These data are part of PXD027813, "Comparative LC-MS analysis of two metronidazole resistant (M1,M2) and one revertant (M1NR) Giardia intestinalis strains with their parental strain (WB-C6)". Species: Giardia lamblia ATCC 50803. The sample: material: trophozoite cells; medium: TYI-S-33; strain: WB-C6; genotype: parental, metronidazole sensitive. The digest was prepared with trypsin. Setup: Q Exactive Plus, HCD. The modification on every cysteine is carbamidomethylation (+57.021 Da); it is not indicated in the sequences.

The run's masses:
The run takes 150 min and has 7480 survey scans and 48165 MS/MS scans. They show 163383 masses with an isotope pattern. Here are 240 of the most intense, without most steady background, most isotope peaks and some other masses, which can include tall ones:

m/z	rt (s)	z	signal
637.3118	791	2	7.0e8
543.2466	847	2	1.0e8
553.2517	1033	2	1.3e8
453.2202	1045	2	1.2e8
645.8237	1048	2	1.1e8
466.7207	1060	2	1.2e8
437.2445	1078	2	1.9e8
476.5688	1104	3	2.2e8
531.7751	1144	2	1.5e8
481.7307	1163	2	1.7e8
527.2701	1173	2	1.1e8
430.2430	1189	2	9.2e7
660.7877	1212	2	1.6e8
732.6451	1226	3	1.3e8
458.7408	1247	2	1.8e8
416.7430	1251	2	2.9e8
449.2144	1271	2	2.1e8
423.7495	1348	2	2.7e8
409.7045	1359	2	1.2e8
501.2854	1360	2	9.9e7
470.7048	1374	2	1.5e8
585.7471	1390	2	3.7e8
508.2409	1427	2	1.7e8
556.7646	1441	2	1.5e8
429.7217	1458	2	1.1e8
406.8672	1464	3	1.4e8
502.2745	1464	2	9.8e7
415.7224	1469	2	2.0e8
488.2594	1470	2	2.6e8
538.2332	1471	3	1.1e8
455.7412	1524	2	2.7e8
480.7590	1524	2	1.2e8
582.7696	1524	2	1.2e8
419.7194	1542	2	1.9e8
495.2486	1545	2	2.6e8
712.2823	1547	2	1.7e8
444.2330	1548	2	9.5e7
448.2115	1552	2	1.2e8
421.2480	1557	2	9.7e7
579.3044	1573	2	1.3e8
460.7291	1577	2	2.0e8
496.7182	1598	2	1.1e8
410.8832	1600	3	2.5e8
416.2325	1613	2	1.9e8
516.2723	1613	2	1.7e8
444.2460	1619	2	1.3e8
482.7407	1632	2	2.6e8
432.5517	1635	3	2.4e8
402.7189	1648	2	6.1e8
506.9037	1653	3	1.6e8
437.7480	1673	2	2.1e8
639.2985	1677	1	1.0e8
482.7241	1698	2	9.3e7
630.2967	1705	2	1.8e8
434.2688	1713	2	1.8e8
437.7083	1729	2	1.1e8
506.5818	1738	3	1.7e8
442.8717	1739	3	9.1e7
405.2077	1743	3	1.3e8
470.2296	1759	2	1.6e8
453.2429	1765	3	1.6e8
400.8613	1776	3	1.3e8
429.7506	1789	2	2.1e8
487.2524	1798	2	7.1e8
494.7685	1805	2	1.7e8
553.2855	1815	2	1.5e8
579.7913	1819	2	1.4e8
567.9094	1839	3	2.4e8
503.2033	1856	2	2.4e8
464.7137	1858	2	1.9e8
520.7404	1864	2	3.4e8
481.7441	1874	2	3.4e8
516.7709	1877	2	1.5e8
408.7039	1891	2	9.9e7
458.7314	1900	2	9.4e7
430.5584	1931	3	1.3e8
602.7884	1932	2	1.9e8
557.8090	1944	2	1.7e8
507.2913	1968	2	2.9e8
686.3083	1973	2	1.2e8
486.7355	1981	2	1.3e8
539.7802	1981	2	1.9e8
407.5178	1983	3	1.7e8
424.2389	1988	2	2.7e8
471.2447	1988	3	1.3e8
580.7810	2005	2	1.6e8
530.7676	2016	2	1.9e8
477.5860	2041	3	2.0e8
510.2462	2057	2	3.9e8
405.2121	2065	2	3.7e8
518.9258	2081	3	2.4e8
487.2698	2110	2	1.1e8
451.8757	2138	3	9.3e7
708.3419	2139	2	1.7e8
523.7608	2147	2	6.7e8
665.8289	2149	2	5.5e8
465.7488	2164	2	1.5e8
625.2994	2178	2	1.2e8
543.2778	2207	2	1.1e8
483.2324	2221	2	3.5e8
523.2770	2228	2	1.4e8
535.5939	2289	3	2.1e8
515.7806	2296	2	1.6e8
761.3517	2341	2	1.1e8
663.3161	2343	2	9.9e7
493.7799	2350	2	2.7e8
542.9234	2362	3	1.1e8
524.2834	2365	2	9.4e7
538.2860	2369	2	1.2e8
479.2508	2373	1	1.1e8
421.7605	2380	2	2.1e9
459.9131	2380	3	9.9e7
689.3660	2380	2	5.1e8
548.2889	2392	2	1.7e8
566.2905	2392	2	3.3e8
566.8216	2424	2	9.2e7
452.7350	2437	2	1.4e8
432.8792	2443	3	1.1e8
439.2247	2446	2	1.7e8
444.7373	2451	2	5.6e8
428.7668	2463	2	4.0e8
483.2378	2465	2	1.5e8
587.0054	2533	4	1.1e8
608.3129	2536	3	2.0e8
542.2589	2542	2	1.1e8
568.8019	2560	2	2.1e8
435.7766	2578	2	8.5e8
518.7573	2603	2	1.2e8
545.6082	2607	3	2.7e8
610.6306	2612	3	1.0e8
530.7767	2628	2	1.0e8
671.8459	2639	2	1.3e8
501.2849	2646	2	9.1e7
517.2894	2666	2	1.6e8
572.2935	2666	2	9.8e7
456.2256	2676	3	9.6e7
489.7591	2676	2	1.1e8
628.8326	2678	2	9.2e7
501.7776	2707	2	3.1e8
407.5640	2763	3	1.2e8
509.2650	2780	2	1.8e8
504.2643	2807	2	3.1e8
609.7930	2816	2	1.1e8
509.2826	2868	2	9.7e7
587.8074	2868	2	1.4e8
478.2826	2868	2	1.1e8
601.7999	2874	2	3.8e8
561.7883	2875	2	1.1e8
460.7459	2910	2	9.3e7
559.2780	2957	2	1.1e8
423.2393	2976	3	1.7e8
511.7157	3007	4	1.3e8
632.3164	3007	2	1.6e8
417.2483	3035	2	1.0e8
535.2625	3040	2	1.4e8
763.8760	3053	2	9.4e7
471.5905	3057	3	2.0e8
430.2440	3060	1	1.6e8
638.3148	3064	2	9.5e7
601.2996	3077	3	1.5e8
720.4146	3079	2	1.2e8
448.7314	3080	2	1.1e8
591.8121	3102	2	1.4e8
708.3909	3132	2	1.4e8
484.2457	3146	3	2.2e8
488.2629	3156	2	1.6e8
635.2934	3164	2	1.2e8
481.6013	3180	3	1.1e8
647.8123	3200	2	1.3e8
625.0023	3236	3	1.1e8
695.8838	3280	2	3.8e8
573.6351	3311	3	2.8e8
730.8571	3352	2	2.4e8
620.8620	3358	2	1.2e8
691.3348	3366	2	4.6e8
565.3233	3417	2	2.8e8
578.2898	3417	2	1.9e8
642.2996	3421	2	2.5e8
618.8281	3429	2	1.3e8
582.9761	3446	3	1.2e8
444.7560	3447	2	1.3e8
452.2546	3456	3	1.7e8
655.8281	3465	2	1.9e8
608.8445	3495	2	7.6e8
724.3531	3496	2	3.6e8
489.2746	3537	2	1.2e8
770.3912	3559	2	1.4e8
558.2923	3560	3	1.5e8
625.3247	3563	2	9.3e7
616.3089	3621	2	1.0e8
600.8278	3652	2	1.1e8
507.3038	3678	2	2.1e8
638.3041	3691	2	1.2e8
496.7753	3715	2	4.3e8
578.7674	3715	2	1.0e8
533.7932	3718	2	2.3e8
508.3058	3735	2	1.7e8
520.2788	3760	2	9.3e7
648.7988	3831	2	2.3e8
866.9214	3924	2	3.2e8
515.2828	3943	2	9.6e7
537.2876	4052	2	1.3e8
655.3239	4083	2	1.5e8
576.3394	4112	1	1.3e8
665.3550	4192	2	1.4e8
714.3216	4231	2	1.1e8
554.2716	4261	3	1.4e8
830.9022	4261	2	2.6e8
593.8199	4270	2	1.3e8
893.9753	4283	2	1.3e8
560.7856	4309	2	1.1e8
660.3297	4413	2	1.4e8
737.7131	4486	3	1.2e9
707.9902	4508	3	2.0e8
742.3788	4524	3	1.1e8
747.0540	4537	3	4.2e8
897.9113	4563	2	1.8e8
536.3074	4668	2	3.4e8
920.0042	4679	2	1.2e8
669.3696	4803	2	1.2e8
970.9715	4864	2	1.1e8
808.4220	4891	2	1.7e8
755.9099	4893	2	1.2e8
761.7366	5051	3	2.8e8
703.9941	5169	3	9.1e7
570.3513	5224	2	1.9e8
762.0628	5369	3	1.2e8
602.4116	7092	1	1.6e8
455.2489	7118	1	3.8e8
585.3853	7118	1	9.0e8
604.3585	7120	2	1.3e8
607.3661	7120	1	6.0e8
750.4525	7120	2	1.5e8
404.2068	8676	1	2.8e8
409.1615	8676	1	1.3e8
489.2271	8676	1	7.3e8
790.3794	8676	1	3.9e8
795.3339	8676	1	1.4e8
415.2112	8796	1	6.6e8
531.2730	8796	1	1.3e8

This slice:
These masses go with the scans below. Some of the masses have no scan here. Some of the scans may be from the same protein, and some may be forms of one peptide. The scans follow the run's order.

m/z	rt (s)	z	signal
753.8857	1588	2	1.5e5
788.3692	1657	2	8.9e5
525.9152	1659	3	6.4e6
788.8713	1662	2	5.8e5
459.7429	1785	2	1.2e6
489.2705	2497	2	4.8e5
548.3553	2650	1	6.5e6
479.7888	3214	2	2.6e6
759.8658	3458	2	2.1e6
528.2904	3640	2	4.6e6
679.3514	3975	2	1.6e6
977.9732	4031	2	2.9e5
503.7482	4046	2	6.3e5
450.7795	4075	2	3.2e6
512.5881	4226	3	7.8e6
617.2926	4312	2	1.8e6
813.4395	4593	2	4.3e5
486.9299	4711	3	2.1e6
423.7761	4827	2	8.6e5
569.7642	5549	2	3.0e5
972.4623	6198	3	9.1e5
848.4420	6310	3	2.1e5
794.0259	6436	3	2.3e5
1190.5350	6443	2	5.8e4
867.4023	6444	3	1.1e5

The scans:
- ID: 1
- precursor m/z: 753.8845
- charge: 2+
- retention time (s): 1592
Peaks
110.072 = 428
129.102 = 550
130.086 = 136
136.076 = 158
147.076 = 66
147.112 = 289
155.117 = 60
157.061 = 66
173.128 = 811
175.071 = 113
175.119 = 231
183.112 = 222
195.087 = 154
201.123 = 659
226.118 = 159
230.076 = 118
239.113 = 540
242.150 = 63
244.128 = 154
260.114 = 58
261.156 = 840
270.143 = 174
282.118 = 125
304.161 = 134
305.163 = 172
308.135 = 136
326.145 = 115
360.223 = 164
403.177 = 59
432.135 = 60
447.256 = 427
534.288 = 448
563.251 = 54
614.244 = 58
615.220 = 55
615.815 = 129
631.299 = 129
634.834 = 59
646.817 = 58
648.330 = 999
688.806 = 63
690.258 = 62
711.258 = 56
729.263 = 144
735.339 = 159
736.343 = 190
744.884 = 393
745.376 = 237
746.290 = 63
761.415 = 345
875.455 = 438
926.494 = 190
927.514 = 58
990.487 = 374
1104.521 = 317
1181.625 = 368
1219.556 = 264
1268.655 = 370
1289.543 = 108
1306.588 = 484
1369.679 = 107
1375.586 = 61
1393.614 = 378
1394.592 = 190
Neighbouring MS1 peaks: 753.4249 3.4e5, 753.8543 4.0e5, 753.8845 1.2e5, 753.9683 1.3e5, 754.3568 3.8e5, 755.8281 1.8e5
Putative peptide: HTSPGTPVQNEALR (moderate)
Labelled peaks: y1 = 175.119; y11 = 1181.625; y12 = 1268.655; y12++ = 634.834; b2 = 239.113; b3 = 326.145; b3-H2O = 308.135; b6-H2O = 563.251; precursor-H2O++ = 744.884; precursor-NH3++ = 745.376; imm. H = 110.072
Probable co-eluting peptide: ISSDNDNINSSVNK (2+, m/z 753.86): y1 = 147.112; b2 = 201.123; y2 = 261.156; y3 = 360.223; y4 = 447.256; y5 = 534.288; y6 = 648.330; b7 = 746.290; y7 = 761.415; y8 = 875.455; y9 = 990.487; y10 = 1104.521; y11 = 1219.556; y12 = 1306.588; y13 = 1393.614

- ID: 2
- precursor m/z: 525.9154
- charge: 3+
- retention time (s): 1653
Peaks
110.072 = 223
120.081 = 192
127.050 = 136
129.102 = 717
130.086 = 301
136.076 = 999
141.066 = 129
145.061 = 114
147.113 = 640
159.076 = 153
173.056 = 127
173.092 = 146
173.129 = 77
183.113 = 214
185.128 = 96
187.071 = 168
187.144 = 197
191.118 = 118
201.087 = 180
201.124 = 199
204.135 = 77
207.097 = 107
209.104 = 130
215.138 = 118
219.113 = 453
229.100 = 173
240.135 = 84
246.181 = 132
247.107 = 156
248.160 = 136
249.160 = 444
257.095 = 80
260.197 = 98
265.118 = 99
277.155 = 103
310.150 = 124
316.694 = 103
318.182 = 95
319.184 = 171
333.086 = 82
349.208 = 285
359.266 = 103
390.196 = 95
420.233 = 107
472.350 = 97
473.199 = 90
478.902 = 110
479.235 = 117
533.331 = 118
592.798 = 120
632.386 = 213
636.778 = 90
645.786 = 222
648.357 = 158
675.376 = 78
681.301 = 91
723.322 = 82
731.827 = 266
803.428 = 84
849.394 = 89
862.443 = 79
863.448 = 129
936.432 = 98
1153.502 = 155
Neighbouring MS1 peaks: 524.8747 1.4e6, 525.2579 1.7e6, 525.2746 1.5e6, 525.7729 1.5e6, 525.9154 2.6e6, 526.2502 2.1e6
Putative peptide: ITAHSCEEDAITTK (very strong)
Labelled peaks: y1 = 147.113; y2 = 248.160; y3 = 349.208; y5 = 533.331; y6 = 648.357; y10 = 1153.502; y11++ = 645.786; y12++ = 681.301; y13++ = 731.827; b2 = 215.138; y1-H2O = 129.102; y1-NH3 = 130.086; y11-H2O++ = 636.778; a2 = 187.144; int(TAH) = 310.150; imm. H = 110.072

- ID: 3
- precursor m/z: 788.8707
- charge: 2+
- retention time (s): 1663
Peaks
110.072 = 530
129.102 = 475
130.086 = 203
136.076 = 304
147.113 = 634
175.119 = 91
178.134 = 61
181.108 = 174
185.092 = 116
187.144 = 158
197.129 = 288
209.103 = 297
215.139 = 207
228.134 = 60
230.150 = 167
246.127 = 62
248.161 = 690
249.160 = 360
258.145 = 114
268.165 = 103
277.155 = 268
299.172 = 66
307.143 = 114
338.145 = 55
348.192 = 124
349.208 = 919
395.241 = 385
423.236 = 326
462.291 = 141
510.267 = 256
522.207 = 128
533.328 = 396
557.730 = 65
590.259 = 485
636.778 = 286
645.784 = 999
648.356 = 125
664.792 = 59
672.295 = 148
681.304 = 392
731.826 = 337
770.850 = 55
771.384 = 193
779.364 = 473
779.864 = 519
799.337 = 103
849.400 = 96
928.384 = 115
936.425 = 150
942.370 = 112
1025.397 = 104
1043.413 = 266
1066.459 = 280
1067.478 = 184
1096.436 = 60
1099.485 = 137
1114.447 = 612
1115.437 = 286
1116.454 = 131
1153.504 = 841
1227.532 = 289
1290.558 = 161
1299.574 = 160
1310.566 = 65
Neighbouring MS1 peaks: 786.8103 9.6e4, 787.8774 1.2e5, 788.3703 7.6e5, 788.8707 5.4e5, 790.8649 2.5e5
Putative peptide: ITAHSCEEDAITTK as its M+1 isotope (very strong)
Labelled peaks: y1 = 147.113; y2 = 248.161; y3 = 349.208; y4 = 462.291; y5 = 533.328; y6 = 648.356; y10 = 1153.504; y11 = 1290.558; y11++ = 645.784; y12++ = 681.304; y13++ = 731.826; b2 = 215.139; b4 = 423.236; b5 = 510.267; b7 = 799.337; b8 = 928.384; b9 = 1043.413; b9++ = 522.207; b10 = 1114.447; b10++ = 557.730; b11 = 1227.532; b12++ = 664.792; y1-H2O = 129.102; y1-NH3 = 130.086; y2-H2O = 230.150; y11-H2O++ = 636.778; y12-H2O++ = 672.295; b2-H2O = 197.129; b3-H2O = 268.165; b9-H2O = 1025.397; b10-H2O = 1096.436; b12-H2O = 1310.566; a2 = 187.144; a4 = 395.241; precursor-H2O++ = 779.364; int(AH-CO) = 181.108; int(AH) = 209.103; imm. H = 110.072; precursor-H2O++ iso1 = 779.864

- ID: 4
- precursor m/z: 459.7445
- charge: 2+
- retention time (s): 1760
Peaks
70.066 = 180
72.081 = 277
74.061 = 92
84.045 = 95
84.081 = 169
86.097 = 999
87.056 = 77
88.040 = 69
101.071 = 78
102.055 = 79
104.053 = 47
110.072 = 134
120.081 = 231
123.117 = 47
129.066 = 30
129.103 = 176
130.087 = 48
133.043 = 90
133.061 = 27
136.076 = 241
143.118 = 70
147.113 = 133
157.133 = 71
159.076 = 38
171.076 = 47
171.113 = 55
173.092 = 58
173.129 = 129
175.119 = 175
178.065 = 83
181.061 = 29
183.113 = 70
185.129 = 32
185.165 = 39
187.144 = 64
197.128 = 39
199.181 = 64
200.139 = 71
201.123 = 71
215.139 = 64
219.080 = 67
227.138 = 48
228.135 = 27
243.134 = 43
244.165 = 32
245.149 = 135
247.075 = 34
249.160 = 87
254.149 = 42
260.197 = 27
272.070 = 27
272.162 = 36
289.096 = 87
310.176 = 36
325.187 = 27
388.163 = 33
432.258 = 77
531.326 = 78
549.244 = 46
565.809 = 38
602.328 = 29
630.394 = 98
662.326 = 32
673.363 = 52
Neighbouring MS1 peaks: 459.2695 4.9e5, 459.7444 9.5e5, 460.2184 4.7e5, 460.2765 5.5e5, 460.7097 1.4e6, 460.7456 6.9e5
Putative peptide: CQVVGISR (weak)
Labelled peaks: y1 = 175.119; y4 = 432.258; y5 = 531.326; y6 = 630.394; b2 = 289.096; b3 = 388.163; b2-NH3 = 272.070; a1 = 133.043; imm. V = 72.081; imm. Q-NH3 = 84.045; imm. L/I = 86.097; imm. Q = 101.071

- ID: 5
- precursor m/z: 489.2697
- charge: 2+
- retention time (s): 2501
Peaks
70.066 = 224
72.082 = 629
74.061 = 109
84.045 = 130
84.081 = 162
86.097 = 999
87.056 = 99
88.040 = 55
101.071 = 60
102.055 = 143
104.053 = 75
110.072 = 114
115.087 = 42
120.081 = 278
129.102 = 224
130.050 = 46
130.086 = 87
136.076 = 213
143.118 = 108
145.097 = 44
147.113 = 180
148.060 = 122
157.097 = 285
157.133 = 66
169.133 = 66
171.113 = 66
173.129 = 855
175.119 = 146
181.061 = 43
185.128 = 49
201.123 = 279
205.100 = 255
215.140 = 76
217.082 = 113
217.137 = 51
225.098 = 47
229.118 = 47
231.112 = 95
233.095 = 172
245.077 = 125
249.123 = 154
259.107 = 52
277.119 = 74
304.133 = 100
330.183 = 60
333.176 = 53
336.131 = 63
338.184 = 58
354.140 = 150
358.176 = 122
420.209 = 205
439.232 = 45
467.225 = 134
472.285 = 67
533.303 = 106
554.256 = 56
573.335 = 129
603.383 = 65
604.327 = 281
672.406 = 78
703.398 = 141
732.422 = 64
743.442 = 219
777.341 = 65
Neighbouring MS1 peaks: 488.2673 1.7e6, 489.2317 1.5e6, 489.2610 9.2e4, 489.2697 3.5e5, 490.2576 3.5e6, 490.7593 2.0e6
Putative peptide: TMAVTSPIR as its M+2 isotope (moderate)
Labelled peaks: y1 = 175.119; y4 = 472.285; y5 = 573.335; y6 = 672.406; y7 = 743.442; b2 = 233.095; b3 = 304.133; a1 = 74.061; a2 = 205.100; imm. P = 70.066; imm. V = 72.082; imm. L/I = 86.097; imm. M = 104.053

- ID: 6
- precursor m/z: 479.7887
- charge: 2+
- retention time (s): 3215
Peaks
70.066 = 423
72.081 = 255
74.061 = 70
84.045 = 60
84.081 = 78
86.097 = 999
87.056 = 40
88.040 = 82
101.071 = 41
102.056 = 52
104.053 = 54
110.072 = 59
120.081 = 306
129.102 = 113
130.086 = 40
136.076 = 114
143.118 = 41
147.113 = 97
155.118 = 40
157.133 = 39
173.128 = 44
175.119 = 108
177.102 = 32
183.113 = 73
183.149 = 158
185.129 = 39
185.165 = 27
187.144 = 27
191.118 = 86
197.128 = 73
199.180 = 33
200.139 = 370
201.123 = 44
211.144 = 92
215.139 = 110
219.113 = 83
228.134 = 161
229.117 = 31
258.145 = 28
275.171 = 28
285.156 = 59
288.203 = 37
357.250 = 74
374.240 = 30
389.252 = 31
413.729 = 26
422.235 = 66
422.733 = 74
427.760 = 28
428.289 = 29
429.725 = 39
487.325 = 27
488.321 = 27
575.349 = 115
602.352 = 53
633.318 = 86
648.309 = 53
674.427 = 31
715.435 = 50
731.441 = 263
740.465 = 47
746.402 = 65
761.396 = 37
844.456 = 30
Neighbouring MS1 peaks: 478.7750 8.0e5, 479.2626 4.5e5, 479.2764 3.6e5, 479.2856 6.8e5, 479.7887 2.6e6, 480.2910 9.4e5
Putative peptide: NLGVSVLTR (very strong)
Labelled peaks: y1 = 175.119; y3 = 389.252; y4 = 488.321; y5 = 575.349; y6 = 674.427; y7 = 731.441; b2 = 228.134; b3 = 285.156; a1 = 87.056; a2 = 200.139; int(LT-CO) = 187.144; int(LT-H2O) = 197.128; int(LT) = 215.139; imm. V = 72.081; imm. T = 74.061; imm. L/I = 86.097

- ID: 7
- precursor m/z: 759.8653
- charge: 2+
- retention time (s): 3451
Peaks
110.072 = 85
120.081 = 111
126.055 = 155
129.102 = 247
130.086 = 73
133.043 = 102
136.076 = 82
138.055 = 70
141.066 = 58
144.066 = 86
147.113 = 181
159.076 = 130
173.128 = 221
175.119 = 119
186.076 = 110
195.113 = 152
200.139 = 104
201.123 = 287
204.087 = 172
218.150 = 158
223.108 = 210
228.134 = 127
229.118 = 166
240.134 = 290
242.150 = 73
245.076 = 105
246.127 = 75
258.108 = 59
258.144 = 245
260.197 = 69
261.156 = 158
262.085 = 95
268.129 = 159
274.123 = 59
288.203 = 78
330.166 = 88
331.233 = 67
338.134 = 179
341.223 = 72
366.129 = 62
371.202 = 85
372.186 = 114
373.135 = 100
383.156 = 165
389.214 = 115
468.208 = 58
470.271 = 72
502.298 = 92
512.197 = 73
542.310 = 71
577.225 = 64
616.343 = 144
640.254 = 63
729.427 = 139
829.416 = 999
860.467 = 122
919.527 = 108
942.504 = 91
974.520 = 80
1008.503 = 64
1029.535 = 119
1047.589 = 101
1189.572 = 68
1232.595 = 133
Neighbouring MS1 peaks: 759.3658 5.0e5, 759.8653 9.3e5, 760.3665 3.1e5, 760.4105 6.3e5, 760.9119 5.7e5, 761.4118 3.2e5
Putative peptide: DITCSLPSGGNEIR (very strong)
Labelled peaks: y1 = 175.119; y2 = 288.203; y8 = 829.416; y9 = 942.504; y10 = 1029.535; y11 = 1189.572; b2 = 229.118; b3 = 330.166; b5 = 577.225; a2 = 201.123; imm. C(cam) = 133.043

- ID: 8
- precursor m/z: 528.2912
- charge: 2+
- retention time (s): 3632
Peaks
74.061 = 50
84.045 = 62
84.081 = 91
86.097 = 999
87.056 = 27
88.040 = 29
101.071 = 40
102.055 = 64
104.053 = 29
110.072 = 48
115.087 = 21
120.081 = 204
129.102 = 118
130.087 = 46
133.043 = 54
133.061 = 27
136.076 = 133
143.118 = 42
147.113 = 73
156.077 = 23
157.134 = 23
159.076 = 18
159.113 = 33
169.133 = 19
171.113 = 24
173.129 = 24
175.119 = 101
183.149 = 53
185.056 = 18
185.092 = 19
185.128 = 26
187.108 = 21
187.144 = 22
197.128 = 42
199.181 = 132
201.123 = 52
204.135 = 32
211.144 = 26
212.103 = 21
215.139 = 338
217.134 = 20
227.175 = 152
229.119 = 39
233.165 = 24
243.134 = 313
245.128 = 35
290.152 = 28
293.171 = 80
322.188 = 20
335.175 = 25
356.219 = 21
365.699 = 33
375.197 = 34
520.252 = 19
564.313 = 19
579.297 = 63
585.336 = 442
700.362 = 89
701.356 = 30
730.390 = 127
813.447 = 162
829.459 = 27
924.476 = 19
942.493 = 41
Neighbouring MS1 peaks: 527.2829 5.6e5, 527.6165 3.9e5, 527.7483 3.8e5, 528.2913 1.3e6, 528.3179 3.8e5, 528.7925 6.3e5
Putative peptide: LELDPIAER (very strong)
Labelled peaks: y1 = 175.119; y3 = 375.197; y5 = 585.336; y5++ = 293.171; y6 = 700.362; y7 = 813.447; y8 = 942.493; b2 = 243.134; b3 = 356.219; y8-H2O = 924.476; a2 = 215.139; int(IA-CO) = 157.134; int(PI-CO) = 183.149; int(IA) = 185.128; int(LD-CO) = 201.123; int(PI) = 211.144; int(LD) = 229.119; imm. E-H2O = 84.045; imm. L/I = 86.097; imm. D = 88.040; imm. E = 102.055

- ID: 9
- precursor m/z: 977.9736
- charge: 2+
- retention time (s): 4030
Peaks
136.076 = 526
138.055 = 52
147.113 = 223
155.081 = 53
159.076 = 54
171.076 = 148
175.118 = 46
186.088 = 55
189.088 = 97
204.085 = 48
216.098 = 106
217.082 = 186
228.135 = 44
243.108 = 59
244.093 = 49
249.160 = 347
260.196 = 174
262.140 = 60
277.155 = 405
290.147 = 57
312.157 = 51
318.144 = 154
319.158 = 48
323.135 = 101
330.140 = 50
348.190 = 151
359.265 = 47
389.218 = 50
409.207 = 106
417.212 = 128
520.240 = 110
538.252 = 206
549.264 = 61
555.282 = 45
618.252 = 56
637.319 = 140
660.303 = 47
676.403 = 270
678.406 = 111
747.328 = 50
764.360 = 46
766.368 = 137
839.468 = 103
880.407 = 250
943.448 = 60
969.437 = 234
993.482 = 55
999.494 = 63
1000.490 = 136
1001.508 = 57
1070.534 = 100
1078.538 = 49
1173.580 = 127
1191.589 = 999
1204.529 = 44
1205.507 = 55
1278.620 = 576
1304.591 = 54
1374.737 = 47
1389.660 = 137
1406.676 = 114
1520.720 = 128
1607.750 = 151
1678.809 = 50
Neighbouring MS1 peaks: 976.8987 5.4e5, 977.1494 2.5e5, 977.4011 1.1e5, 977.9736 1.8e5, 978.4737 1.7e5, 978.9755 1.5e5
Putative peptide: YLASNQSPTINEVEFDK (very strong)
Labelled peaks: y1 = 147.113; y2 = 262.140; y3 = 409.207; y4 = 538.252; y5 = 637.319; y6 = 766.368; y7 = 880.407; y8 = 993.482; y10 = 1191.589; y11 = 1278.620; y12 = 1406.676; y13 = 1520.720; y14 = 1607.750; y15 = 1678.809; b2 = 277.155; b3 = 348.190; b5 = 549.264; b7 = 764.360; y4-H2O = 520.240; y10-H2O = 1173.580; y12-NH3 = 1389.660; b4-H2O = 417.212; b6-NH3 = 660.303; b7-NH3 = 747.328; a2 = 249.160; int(AS) = 159.076; int(QS) = 216.098; int(IN) = 228.135; int(NQ) = 243.108; int(NE) = 244.093; int(SNQ) = 330.140; imm. Y = 136.076

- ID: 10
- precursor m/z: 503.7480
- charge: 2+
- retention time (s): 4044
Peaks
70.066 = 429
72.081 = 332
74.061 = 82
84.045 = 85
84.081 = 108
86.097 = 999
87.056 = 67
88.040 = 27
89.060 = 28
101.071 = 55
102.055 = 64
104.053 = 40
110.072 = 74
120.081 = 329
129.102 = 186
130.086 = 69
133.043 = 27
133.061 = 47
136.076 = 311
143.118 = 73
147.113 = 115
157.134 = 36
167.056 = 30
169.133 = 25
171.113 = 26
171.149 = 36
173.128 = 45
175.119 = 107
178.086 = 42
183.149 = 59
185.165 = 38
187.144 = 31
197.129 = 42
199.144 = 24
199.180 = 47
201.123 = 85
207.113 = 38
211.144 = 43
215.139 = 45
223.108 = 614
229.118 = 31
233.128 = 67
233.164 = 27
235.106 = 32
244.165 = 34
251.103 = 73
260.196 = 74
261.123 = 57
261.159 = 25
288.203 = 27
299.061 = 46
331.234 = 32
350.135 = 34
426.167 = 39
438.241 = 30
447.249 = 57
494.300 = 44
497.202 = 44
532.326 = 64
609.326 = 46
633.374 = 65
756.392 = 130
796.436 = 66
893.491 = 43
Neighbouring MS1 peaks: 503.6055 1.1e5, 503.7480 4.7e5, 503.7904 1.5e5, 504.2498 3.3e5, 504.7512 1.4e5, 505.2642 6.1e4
Putative peptide: SYFDYALK (very strong)
Labelled peaks: y1 = 147.113; y2 = 260.196; y3 = 331.234; y4 = 494.300; y5 = 609.326; y6 = 756.392; b2 = 251.103; y1-H2O = 129.102; y1-NH3 = 130.086; a2 = 223.108; int(YA-CO) = 207.113; int(YA) = 235.106; int(DYA) = 350.135; int(YFD) = 426.167; int(FDYA) = 497.202; imm. K-NH3 = 84.081; imm. L/I = 86.097; imm. D = 88.040; imm. F = 120.081; imm. Y = 136.076
Probable co-eluting peptide: IPYTPFIR (2+, m/z 503.79): y1 = 175.119; b2 = 211.144; y2 = 288.203; y4 = 532.326; y5 = 633.374; y6 = 796.436; y7 = 893.491

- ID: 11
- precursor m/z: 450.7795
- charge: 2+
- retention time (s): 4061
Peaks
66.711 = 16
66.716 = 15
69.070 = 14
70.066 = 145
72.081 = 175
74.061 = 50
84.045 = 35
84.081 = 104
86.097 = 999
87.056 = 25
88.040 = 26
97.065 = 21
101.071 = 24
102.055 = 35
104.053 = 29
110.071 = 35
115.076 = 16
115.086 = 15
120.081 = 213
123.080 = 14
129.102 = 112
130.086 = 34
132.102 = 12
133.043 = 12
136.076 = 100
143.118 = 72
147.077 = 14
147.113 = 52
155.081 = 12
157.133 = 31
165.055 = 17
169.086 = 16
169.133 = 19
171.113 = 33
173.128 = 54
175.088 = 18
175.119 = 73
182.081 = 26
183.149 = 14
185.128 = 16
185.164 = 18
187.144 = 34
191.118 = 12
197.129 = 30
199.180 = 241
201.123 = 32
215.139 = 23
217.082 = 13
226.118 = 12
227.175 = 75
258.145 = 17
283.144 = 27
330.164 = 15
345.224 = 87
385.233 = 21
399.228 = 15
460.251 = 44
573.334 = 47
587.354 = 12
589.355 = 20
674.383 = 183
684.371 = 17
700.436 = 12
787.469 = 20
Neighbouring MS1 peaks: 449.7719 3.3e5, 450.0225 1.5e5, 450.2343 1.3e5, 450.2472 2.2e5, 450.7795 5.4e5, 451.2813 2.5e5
Putative peptide: LLTLDGLR (very strong)
Labelled peaks: y1 = 175.119; y3 = 345.224; y4 = 460.251; y5 = 573.334; y6 = 674.383; y7 = 787.469; b2 = 227.175; y7-H2O++ = 385.233; a2 = 199.180; int(GL-CO) = 143.118; int(GL) = 171.113; int(LT-CO) = 187.144; int(LT-H2O) = 197.129; int(LT) = 215.139; int(TLD) = 330.164; imm. T = 74.061; imm. L/I = 86.097; imm. D = 88.040

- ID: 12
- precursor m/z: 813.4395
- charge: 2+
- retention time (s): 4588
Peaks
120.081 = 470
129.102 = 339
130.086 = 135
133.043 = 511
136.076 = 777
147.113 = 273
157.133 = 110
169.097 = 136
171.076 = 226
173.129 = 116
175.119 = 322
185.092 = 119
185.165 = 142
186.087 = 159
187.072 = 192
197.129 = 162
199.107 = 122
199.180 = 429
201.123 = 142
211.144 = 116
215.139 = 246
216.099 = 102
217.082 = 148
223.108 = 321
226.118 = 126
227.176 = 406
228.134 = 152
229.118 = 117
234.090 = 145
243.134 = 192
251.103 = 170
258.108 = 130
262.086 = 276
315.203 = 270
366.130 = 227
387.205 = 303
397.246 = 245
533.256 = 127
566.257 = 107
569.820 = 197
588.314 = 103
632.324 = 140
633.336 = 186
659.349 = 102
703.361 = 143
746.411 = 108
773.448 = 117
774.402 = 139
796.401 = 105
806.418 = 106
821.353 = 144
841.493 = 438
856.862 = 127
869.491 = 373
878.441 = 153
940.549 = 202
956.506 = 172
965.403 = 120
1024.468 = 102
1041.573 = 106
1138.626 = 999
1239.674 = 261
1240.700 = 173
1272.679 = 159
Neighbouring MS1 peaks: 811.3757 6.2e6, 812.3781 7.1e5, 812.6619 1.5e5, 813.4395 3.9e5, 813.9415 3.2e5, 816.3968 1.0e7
Putative peptide: LLCTPTAPIASWPAK (very strong)
Labelled peaks: y1 = 147.113; y3 = 315.203; y5 = 588.314; y6 = 659.349; y8 = 869.491; y10 = 1041.573; y11 = 1138.626; y11++ = 569.820; y12 = 1239.674; b2 = 227.176; b3 = 387.205; y1-H2O = 129.102; y1-NH3 = 130.086; y2-NH3 = 201.123; a2 = 199.180; imm. C(cam) = 133.043

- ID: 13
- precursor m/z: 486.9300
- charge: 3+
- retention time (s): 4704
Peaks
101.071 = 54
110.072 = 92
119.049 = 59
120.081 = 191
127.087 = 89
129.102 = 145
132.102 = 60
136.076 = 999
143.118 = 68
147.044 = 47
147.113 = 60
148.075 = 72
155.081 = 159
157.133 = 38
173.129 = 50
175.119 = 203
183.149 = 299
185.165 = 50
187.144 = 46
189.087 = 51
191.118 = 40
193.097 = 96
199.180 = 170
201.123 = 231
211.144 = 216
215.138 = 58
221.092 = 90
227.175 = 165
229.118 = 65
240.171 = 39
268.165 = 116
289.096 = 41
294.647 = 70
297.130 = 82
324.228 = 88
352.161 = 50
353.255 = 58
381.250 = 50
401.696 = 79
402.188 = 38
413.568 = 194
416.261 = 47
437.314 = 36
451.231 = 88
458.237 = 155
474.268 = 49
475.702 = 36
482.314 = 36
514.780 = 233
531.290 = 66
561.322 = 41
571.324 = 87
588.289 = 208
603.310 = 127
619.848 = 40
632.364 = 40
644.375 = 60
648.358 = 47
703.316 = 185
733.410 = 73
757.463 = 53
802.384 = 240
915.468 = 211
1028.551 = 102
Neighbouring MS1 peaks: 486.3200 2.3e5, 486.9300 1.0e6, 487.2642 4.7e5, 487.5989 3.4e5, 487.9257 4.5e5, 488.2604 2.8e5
Putative peptide: YGPLLLVDHFER (very strong)
Labelled peaks: y1 = 175.119; y3 = 451.231; y4 = 588.289; y4++ = 294.647; y5 = 703.316; y5++ = 352.161; y6 = 802.384; y6++ = 401.696; y7 = 915.468; y7++ = 458.237; y8 = 1028.551; y8++ = 514.780; y9++ = 571.324; y10++ = 619.848; y10+++ = 413.568; y11++ = 648.358; b2 = 221.092; a2 = 193.097; int(GP-CO) = 127.087; int(GP) = 155.081; int(PL-CO) = 183.149; int(LL-CO) = 199.180; int(PL) = 211.144; int(LL) = 227.175; int(GPL) = 268.165; int(PLL) = 324.228; int(GPLL) = 381.250; int(PLLL) = 437.314; imm. H = 110.072; imm. F = 120.081; imm. Y = 136.076

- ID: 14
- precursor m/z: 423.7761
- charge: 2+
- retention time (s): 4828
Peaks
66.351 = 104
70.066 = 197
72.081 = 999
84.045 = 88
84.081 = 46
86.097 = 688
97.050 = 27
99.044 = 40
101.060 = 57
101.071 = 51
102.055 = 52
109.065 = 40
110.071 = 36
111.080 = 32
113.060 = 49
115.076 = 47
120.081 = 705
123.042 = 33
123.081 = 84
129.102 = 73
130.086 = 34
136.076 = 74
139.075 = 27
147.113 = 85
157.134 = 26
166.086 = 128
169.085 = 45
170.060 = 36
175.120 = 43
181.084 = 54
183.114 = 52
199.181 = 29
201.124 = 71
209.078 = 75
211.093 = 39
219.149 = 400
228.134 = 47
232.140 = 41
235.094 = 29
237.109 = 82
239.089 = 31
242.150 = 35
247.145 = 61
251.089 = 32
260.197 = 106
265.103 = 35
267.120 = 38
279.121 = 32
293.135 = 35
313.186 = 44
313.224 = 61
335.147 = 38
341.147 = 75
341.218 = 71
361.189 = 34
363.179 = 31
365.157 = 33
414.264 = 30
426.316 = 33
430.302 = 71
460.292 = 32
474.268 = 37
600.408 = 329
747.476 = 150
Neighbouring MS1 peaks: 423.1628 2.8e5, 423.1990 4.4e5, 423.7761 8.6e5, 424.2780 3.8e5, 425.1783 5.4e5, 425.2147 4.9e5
Putative peptide: VFGLGLLK (very strong)
Labelled peaks: y1 = 147.113; y2 = 260.197; y4 = 430.302; y6 = 600.408; y7 = 747.476; b2 = 247.145; b5 = 474.268; y1-H2O = 129.102; y1-NH3 = 130.086; a2 = 219.149; int(GLG) = 228.134; int(GLGL) = 341.218; imm. V = 72.081; imm. K-NH3 = 84.081; imm. L/I = 86.097; imm. F = 120.081

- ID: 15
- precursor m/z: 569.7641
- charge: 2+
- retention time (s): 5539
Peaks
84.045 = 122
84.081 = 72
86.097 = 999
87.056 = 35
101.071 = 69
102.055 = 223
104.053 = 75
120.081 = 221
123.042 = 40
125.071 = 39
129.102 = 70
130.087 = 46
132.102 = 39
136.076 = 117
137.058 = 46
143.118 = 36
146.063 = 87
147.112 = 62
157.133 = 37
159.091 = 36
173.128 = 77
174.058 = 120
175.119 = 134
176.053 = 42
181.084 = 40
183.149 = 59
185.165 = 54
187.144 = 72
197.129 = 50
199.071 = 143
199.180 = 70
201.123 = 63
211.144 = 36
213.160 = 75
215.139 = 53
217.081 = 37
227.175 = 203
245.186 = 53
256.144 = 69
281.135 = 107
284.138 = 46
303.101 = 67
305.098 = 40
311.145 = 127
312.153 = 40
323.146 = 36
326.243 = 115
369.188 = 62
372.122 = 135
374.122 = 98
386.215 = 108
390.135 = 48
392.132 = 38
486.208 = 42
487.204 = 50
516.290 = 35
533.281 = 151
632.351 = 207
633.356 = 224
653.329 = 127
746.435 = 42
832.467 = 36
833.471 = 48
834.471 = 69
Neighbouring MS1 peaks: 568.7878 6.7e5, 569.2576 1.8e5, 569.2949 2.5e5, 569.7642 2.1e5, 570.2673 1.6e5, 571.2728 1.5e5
Putative peptide: SDPWPDFFK (strong)
Labelled peaks: y1 = 147.112; y5 = 653.329; y1-H2O = 129.102; y1-NH3 = 130.087; imm. K-NH3 = 84.081; imm. F = 120.081; imm. W = 159.091

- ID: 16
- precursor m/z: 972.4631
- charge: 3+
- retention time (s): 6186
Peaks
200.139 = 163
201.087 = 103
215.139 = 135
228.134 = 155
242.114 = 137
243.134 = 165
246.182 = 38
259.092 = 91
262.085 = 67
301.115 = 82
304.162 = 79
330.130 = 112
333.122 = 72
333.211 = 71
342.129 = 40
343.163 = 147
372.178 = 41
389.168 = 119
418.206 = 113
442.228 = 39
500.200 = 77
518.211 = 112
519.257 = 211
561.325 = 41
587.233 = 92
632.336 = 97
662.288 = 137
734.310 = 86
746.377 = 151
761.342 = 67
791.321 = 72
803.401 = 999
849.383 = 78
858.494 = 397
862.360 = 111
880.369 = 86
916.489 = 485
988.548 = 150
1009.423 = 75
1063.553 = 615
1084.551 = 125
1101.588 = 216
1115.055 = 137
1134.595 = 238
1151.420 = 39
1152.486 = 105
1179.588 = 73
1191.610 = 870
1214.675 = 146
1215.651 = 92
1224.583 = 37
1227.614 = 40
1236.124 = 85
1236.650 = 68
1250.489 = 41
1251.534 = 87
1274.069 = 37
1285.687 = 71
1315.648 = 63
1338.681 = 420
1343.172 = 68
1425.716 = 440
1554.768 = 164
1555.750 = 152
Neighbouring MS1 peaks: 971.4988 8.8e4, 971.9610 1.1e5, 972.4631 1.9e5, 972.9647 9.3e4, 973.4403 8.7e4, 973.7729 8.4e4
Putative peptide: none found

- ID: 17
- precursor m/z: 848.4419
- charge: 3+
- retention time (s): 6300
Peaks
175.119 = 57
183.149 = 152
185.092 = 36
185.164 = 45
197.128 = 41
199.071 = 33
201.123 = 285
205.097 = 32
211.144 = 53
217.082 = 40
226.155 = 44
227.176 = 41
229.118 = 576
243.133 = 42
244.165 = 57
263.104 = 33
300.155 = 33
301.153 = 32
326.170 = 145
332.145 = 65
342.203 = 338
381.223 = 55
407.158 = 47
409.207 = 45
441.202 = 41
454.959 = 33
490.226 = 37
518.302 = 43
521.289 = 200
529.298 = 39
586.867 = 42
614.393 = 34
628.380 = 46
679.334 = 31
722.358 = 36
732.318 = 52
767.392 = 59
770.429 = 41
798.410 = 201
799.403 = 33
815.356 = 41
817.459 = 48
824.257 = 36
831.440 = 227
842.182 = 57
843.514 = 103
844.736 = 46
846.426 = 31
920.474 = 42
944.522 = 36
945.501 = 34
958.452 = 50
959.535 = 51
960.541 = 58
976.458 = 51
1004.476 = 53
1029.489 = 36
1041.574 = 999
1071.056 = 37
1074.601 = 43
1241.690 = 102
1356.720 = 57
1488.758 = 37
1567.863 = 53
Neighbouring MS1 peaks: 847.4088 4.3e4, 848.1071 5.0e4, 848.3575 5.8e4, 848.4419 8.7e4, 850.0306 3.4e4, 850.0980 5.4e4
Putative peptide: VELLDFGSDPLDTVPISYSLHPK as its M+1 isotope (strong)
Labelled peaks: y2 = 244.165; y3 = 381.223; y7 = 831.440; y8 = 944.522; y9 = 1041.574; y9++ = 521.289; y11 = 1241.690; y12 = 1356.720; b2 = 229.118; b3 = 342.203; b9 = 976.458; y2-H2O = 226.155; b9-H2O = 958.452; a2 = 201.123; int(PL-CO) = 183.149; int(VP) = 197.128; int(DT-H2O) = 199.071; int(FG) = 205.097; int(PL) = 211.144; int(DT) = 217.082; int(LL) = 227.176; int(EL) = 243.133; int(DF) = 263.104; int(DPL) = 326.170; int(DFGS) = 407.158; int(DPLD) = 441.202

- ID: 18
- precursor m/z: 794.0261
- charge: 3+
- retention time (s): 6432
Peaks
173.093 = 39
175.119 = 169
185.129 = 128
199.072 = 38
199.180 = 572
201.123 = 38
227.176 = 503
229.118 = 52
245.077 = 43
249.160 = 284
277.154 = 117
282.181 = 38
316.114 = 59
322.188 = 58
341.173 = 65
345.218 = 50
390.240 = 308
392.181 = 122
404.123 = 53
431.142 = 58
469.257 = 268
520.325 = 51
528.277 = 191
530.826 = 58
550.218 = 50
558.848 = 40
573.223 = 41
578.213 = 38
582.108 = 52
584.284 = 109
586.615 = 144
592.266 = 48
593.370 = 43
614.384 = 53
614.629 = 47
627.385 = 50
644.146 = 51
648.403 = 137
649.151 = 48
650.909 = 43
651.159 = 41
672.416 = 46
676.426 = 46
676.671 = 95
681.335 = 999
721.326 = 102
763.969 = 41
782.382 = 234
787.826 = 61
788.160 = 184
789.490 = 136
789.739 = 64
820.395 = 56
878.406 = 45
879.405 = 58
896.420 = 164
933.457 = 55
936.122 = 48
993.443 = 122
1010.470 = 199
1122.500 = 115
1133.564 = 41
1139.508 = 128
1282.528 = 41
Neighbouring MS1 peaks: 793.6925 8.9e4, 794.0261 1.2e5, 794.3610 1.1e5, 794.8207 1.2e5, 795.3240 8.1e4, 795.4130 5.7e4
Putative peptide: ILYIDAEDFCENNTPDFFR as its M+1 isotope (very strong)
Labelled peaks: y1 = 175.119; y2 = 322.188; y3 = 469.257; y4 = 584.284; y5 = 681.335; y5++ = 341.173; y6 = 782.382; y7 = 896.420; y8 = 1010.470; y9 = 1139.508; b2 = 227.176; b3 = 390.240; b8 = 933.457; y7-H2O = 878.406; y7-NH3 = 879.405; y8-NH3 = 993.443; y10-NH3 = 1282.528; a2 = 199.180; int(ID-CO) = 201.123; int(ID) = 229.118; int(ED) = 245.077; int(LY-CO) = 249.160; int(LY) = 277.154; int(DAE) = 316.114; int(YID) = 392.181; int(CEN) = 404.123; int(DAED) = 431.142

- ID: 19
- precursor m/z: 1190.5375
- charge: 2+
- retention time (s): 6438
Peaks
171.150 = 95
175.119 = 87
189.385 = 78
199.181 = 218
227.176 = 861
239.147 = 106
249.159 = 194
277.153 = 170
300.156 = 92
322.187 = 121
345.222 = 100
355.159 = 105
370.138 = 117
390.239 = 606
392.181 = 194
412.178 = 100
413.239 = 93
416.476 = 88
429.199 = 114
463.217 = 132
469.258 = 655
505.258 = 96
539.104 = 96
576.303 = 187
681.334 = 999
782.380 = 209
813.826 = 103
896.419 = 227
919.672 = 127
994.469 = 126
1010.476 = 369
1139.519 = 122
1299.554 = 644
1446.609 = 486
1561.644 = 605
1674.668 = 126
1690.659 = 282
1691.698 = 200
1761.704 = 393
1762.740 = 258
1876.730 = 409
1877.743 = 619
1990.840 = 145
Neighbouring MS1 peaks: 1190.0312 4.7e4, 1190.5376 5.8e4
Putative peptide: ILYIDAEDFCENNTPDFFR as its M+1 isotope (very strong)
Labelled peaks: y1 = 175.119; y2 = 322.187; y3 = 469.258; y5 = 681.334; y6 = 782.380; y7 = 896.419; y8 = 1010.476; y9 = 1139.519; y10 = 1299.554; y11 = 1446.609; y12 = 1561.644; y13 = 1690.659; y14 = 1761.704; y15 = 1876.730; b2 = 227.176; b3 = 390.239; a2 = 199.181; int(LY-CO) = 249.159; int(LY) = 277.153; int(IDA) = 300.156; int(YID) = 392.181; int(IDAE) = 429.199; int(YIDA) = 463.217; y15 iso1 = 1877.743

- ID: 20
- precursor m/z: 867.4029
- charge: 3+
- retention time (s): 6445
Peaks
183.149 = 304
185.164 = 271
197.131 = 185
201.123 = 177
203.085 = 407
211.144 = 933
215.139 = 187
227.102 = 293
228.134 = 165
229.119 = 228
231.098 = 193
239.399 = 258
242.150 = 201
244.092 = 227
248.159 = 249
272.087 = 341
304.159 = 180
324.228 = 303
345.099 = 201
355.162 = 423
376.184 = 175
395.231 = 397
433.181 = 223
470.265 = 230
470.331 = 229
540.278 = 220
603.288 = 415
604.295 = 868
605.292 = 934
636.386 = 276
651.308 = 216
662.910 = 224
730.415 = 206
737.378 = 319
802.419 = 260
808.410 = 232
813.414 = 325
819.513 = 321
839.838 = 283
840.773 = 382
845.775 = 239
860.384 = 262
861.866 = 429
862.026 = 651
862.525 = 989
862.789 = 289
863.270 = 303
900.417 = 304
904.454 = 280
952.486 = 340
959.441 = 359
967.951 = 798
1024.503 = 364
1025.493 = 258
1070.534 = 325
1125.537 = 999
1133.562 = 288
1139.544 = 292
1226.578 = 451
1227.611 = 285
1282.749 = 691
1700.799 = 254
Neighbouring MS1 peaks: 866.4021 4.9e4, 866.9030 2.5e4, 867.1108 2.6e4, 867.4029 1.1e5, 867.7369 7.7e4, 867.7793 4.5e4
Putative peptide: AMETPEQLEACLTTDTADNIFTK as its M+1 isotope (strong)
Labelled peaks: y2 = 248.159; y3 = 395.231; y6 = 737.378; y7 = 808.410; y9 = 1024.503; y10 = 1125.537; y11 = 1226.578; b2 = 203.085; b4 = 433.181; b8 = 900.417; y11-NH3++ = 605.292; int(PEQ) = 355.162

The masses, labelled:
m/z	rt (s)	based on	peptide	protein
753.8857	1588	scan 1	HTSPGTPVQNEALR (uncertain)	Uncharacterized protein (A8BZ69), if the peptide is right
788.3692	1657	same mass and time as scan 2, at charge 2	ITAHSCEEDAITTK	glutamine--tRNA ligase (A8BT15)
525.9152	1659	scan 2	ITAHSCEEDAITTK	glutamine--tRNA ligase (A8BT15)
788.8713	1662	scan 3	ITAHSCEEDAITTK as its M+1 isotope	glutamine--tRNA ligase (A8BT15)
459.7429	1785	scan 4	CQVVGISR (uncertain)	glutamine--tRNA ligase (A8BT15), if the peptide is right
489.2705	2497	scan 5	TMAVTSPIR as its M+2 isotope (uncertain)	glutamine--tRNA ligase (A8BT15), if the peptide is right
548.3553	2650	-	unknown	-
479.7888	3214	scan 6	NLGVSVLTR	glutamine--tRNA ligase (A8BT15)
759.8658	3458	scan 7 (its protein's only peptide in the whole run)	DITCSLPSGGNEIR	Histone H3 (A8BYH2) (rests on one peptide)
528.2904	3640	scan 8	LELDPIAER	glutamine--tRNA ligase (A8BT15)
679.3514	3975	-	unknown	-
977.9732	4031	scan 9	YLASNQSPTINEVEFDK	glutamine--tRNA ligase (A8BT15)
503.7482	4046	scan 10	SYFDYALK	Uncharacterized protein (A8BZ69)
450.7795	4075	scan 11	LLTLDGLR	glutamine--tRNA ligase (A8BT15)
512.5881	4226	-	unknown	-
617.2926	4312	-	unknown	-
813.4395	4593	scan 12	LLCTPTAPIASWPAK	Uncharacterized protein (A8BZ69)
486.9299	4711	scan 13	YGPLLLVDHFER	glutamine--tRNA ligase (A8BT15)
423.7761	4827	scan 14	VFGLGLLK	Uncharacterized protein (A8BZ69)
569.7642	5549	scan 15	SDPWPDFFK	Uncharacterized protein (A8BZ69)
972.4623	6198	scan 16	unknown	-
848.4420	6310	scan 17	VELLDFGSDPLDTVPISYSLHPK as its M+1 isotope	glutamine--tRNA ligase (A8BT15)
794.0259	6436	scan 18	ILYIDAEDFCENNTPDFFR as its M+1 isotope	glutamine--tRNA ligase (A8BT15)
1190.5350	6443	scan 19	ILYIDAEDFCENNTPDFFR as its M+1 isotope	glutamine--tRNA ligase (A8BT15)
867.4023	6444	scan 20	AMETPEQLEACLTTDTADNIFTK as its M+1 isotope	Uncharacterized protein (A8BZ69)

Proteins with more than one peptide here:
- Scans 2, 3, 6, 8, 9, 11, 13, 17, 18 and 19: 8 peptides of glutamine--tRNA ligase (GL50803_009348, A8BT15). These scans cover residues 68-84, 149-162, 212-220, 484-491, 527-535, 545-567, 581-599 and 610-621 of its 763 residues. Scans 4 and 5 may belong here too.
- Scans 10, 12, 14, 15 and 20: 5 peptides of Uncharacterized protein (GL50803_00114498, A8BZ69). These scans cover residues 432-446, 480-487, 719-727, 972-994 and 1467-1474 of its 1649 residues. Scan 1 may belong here too.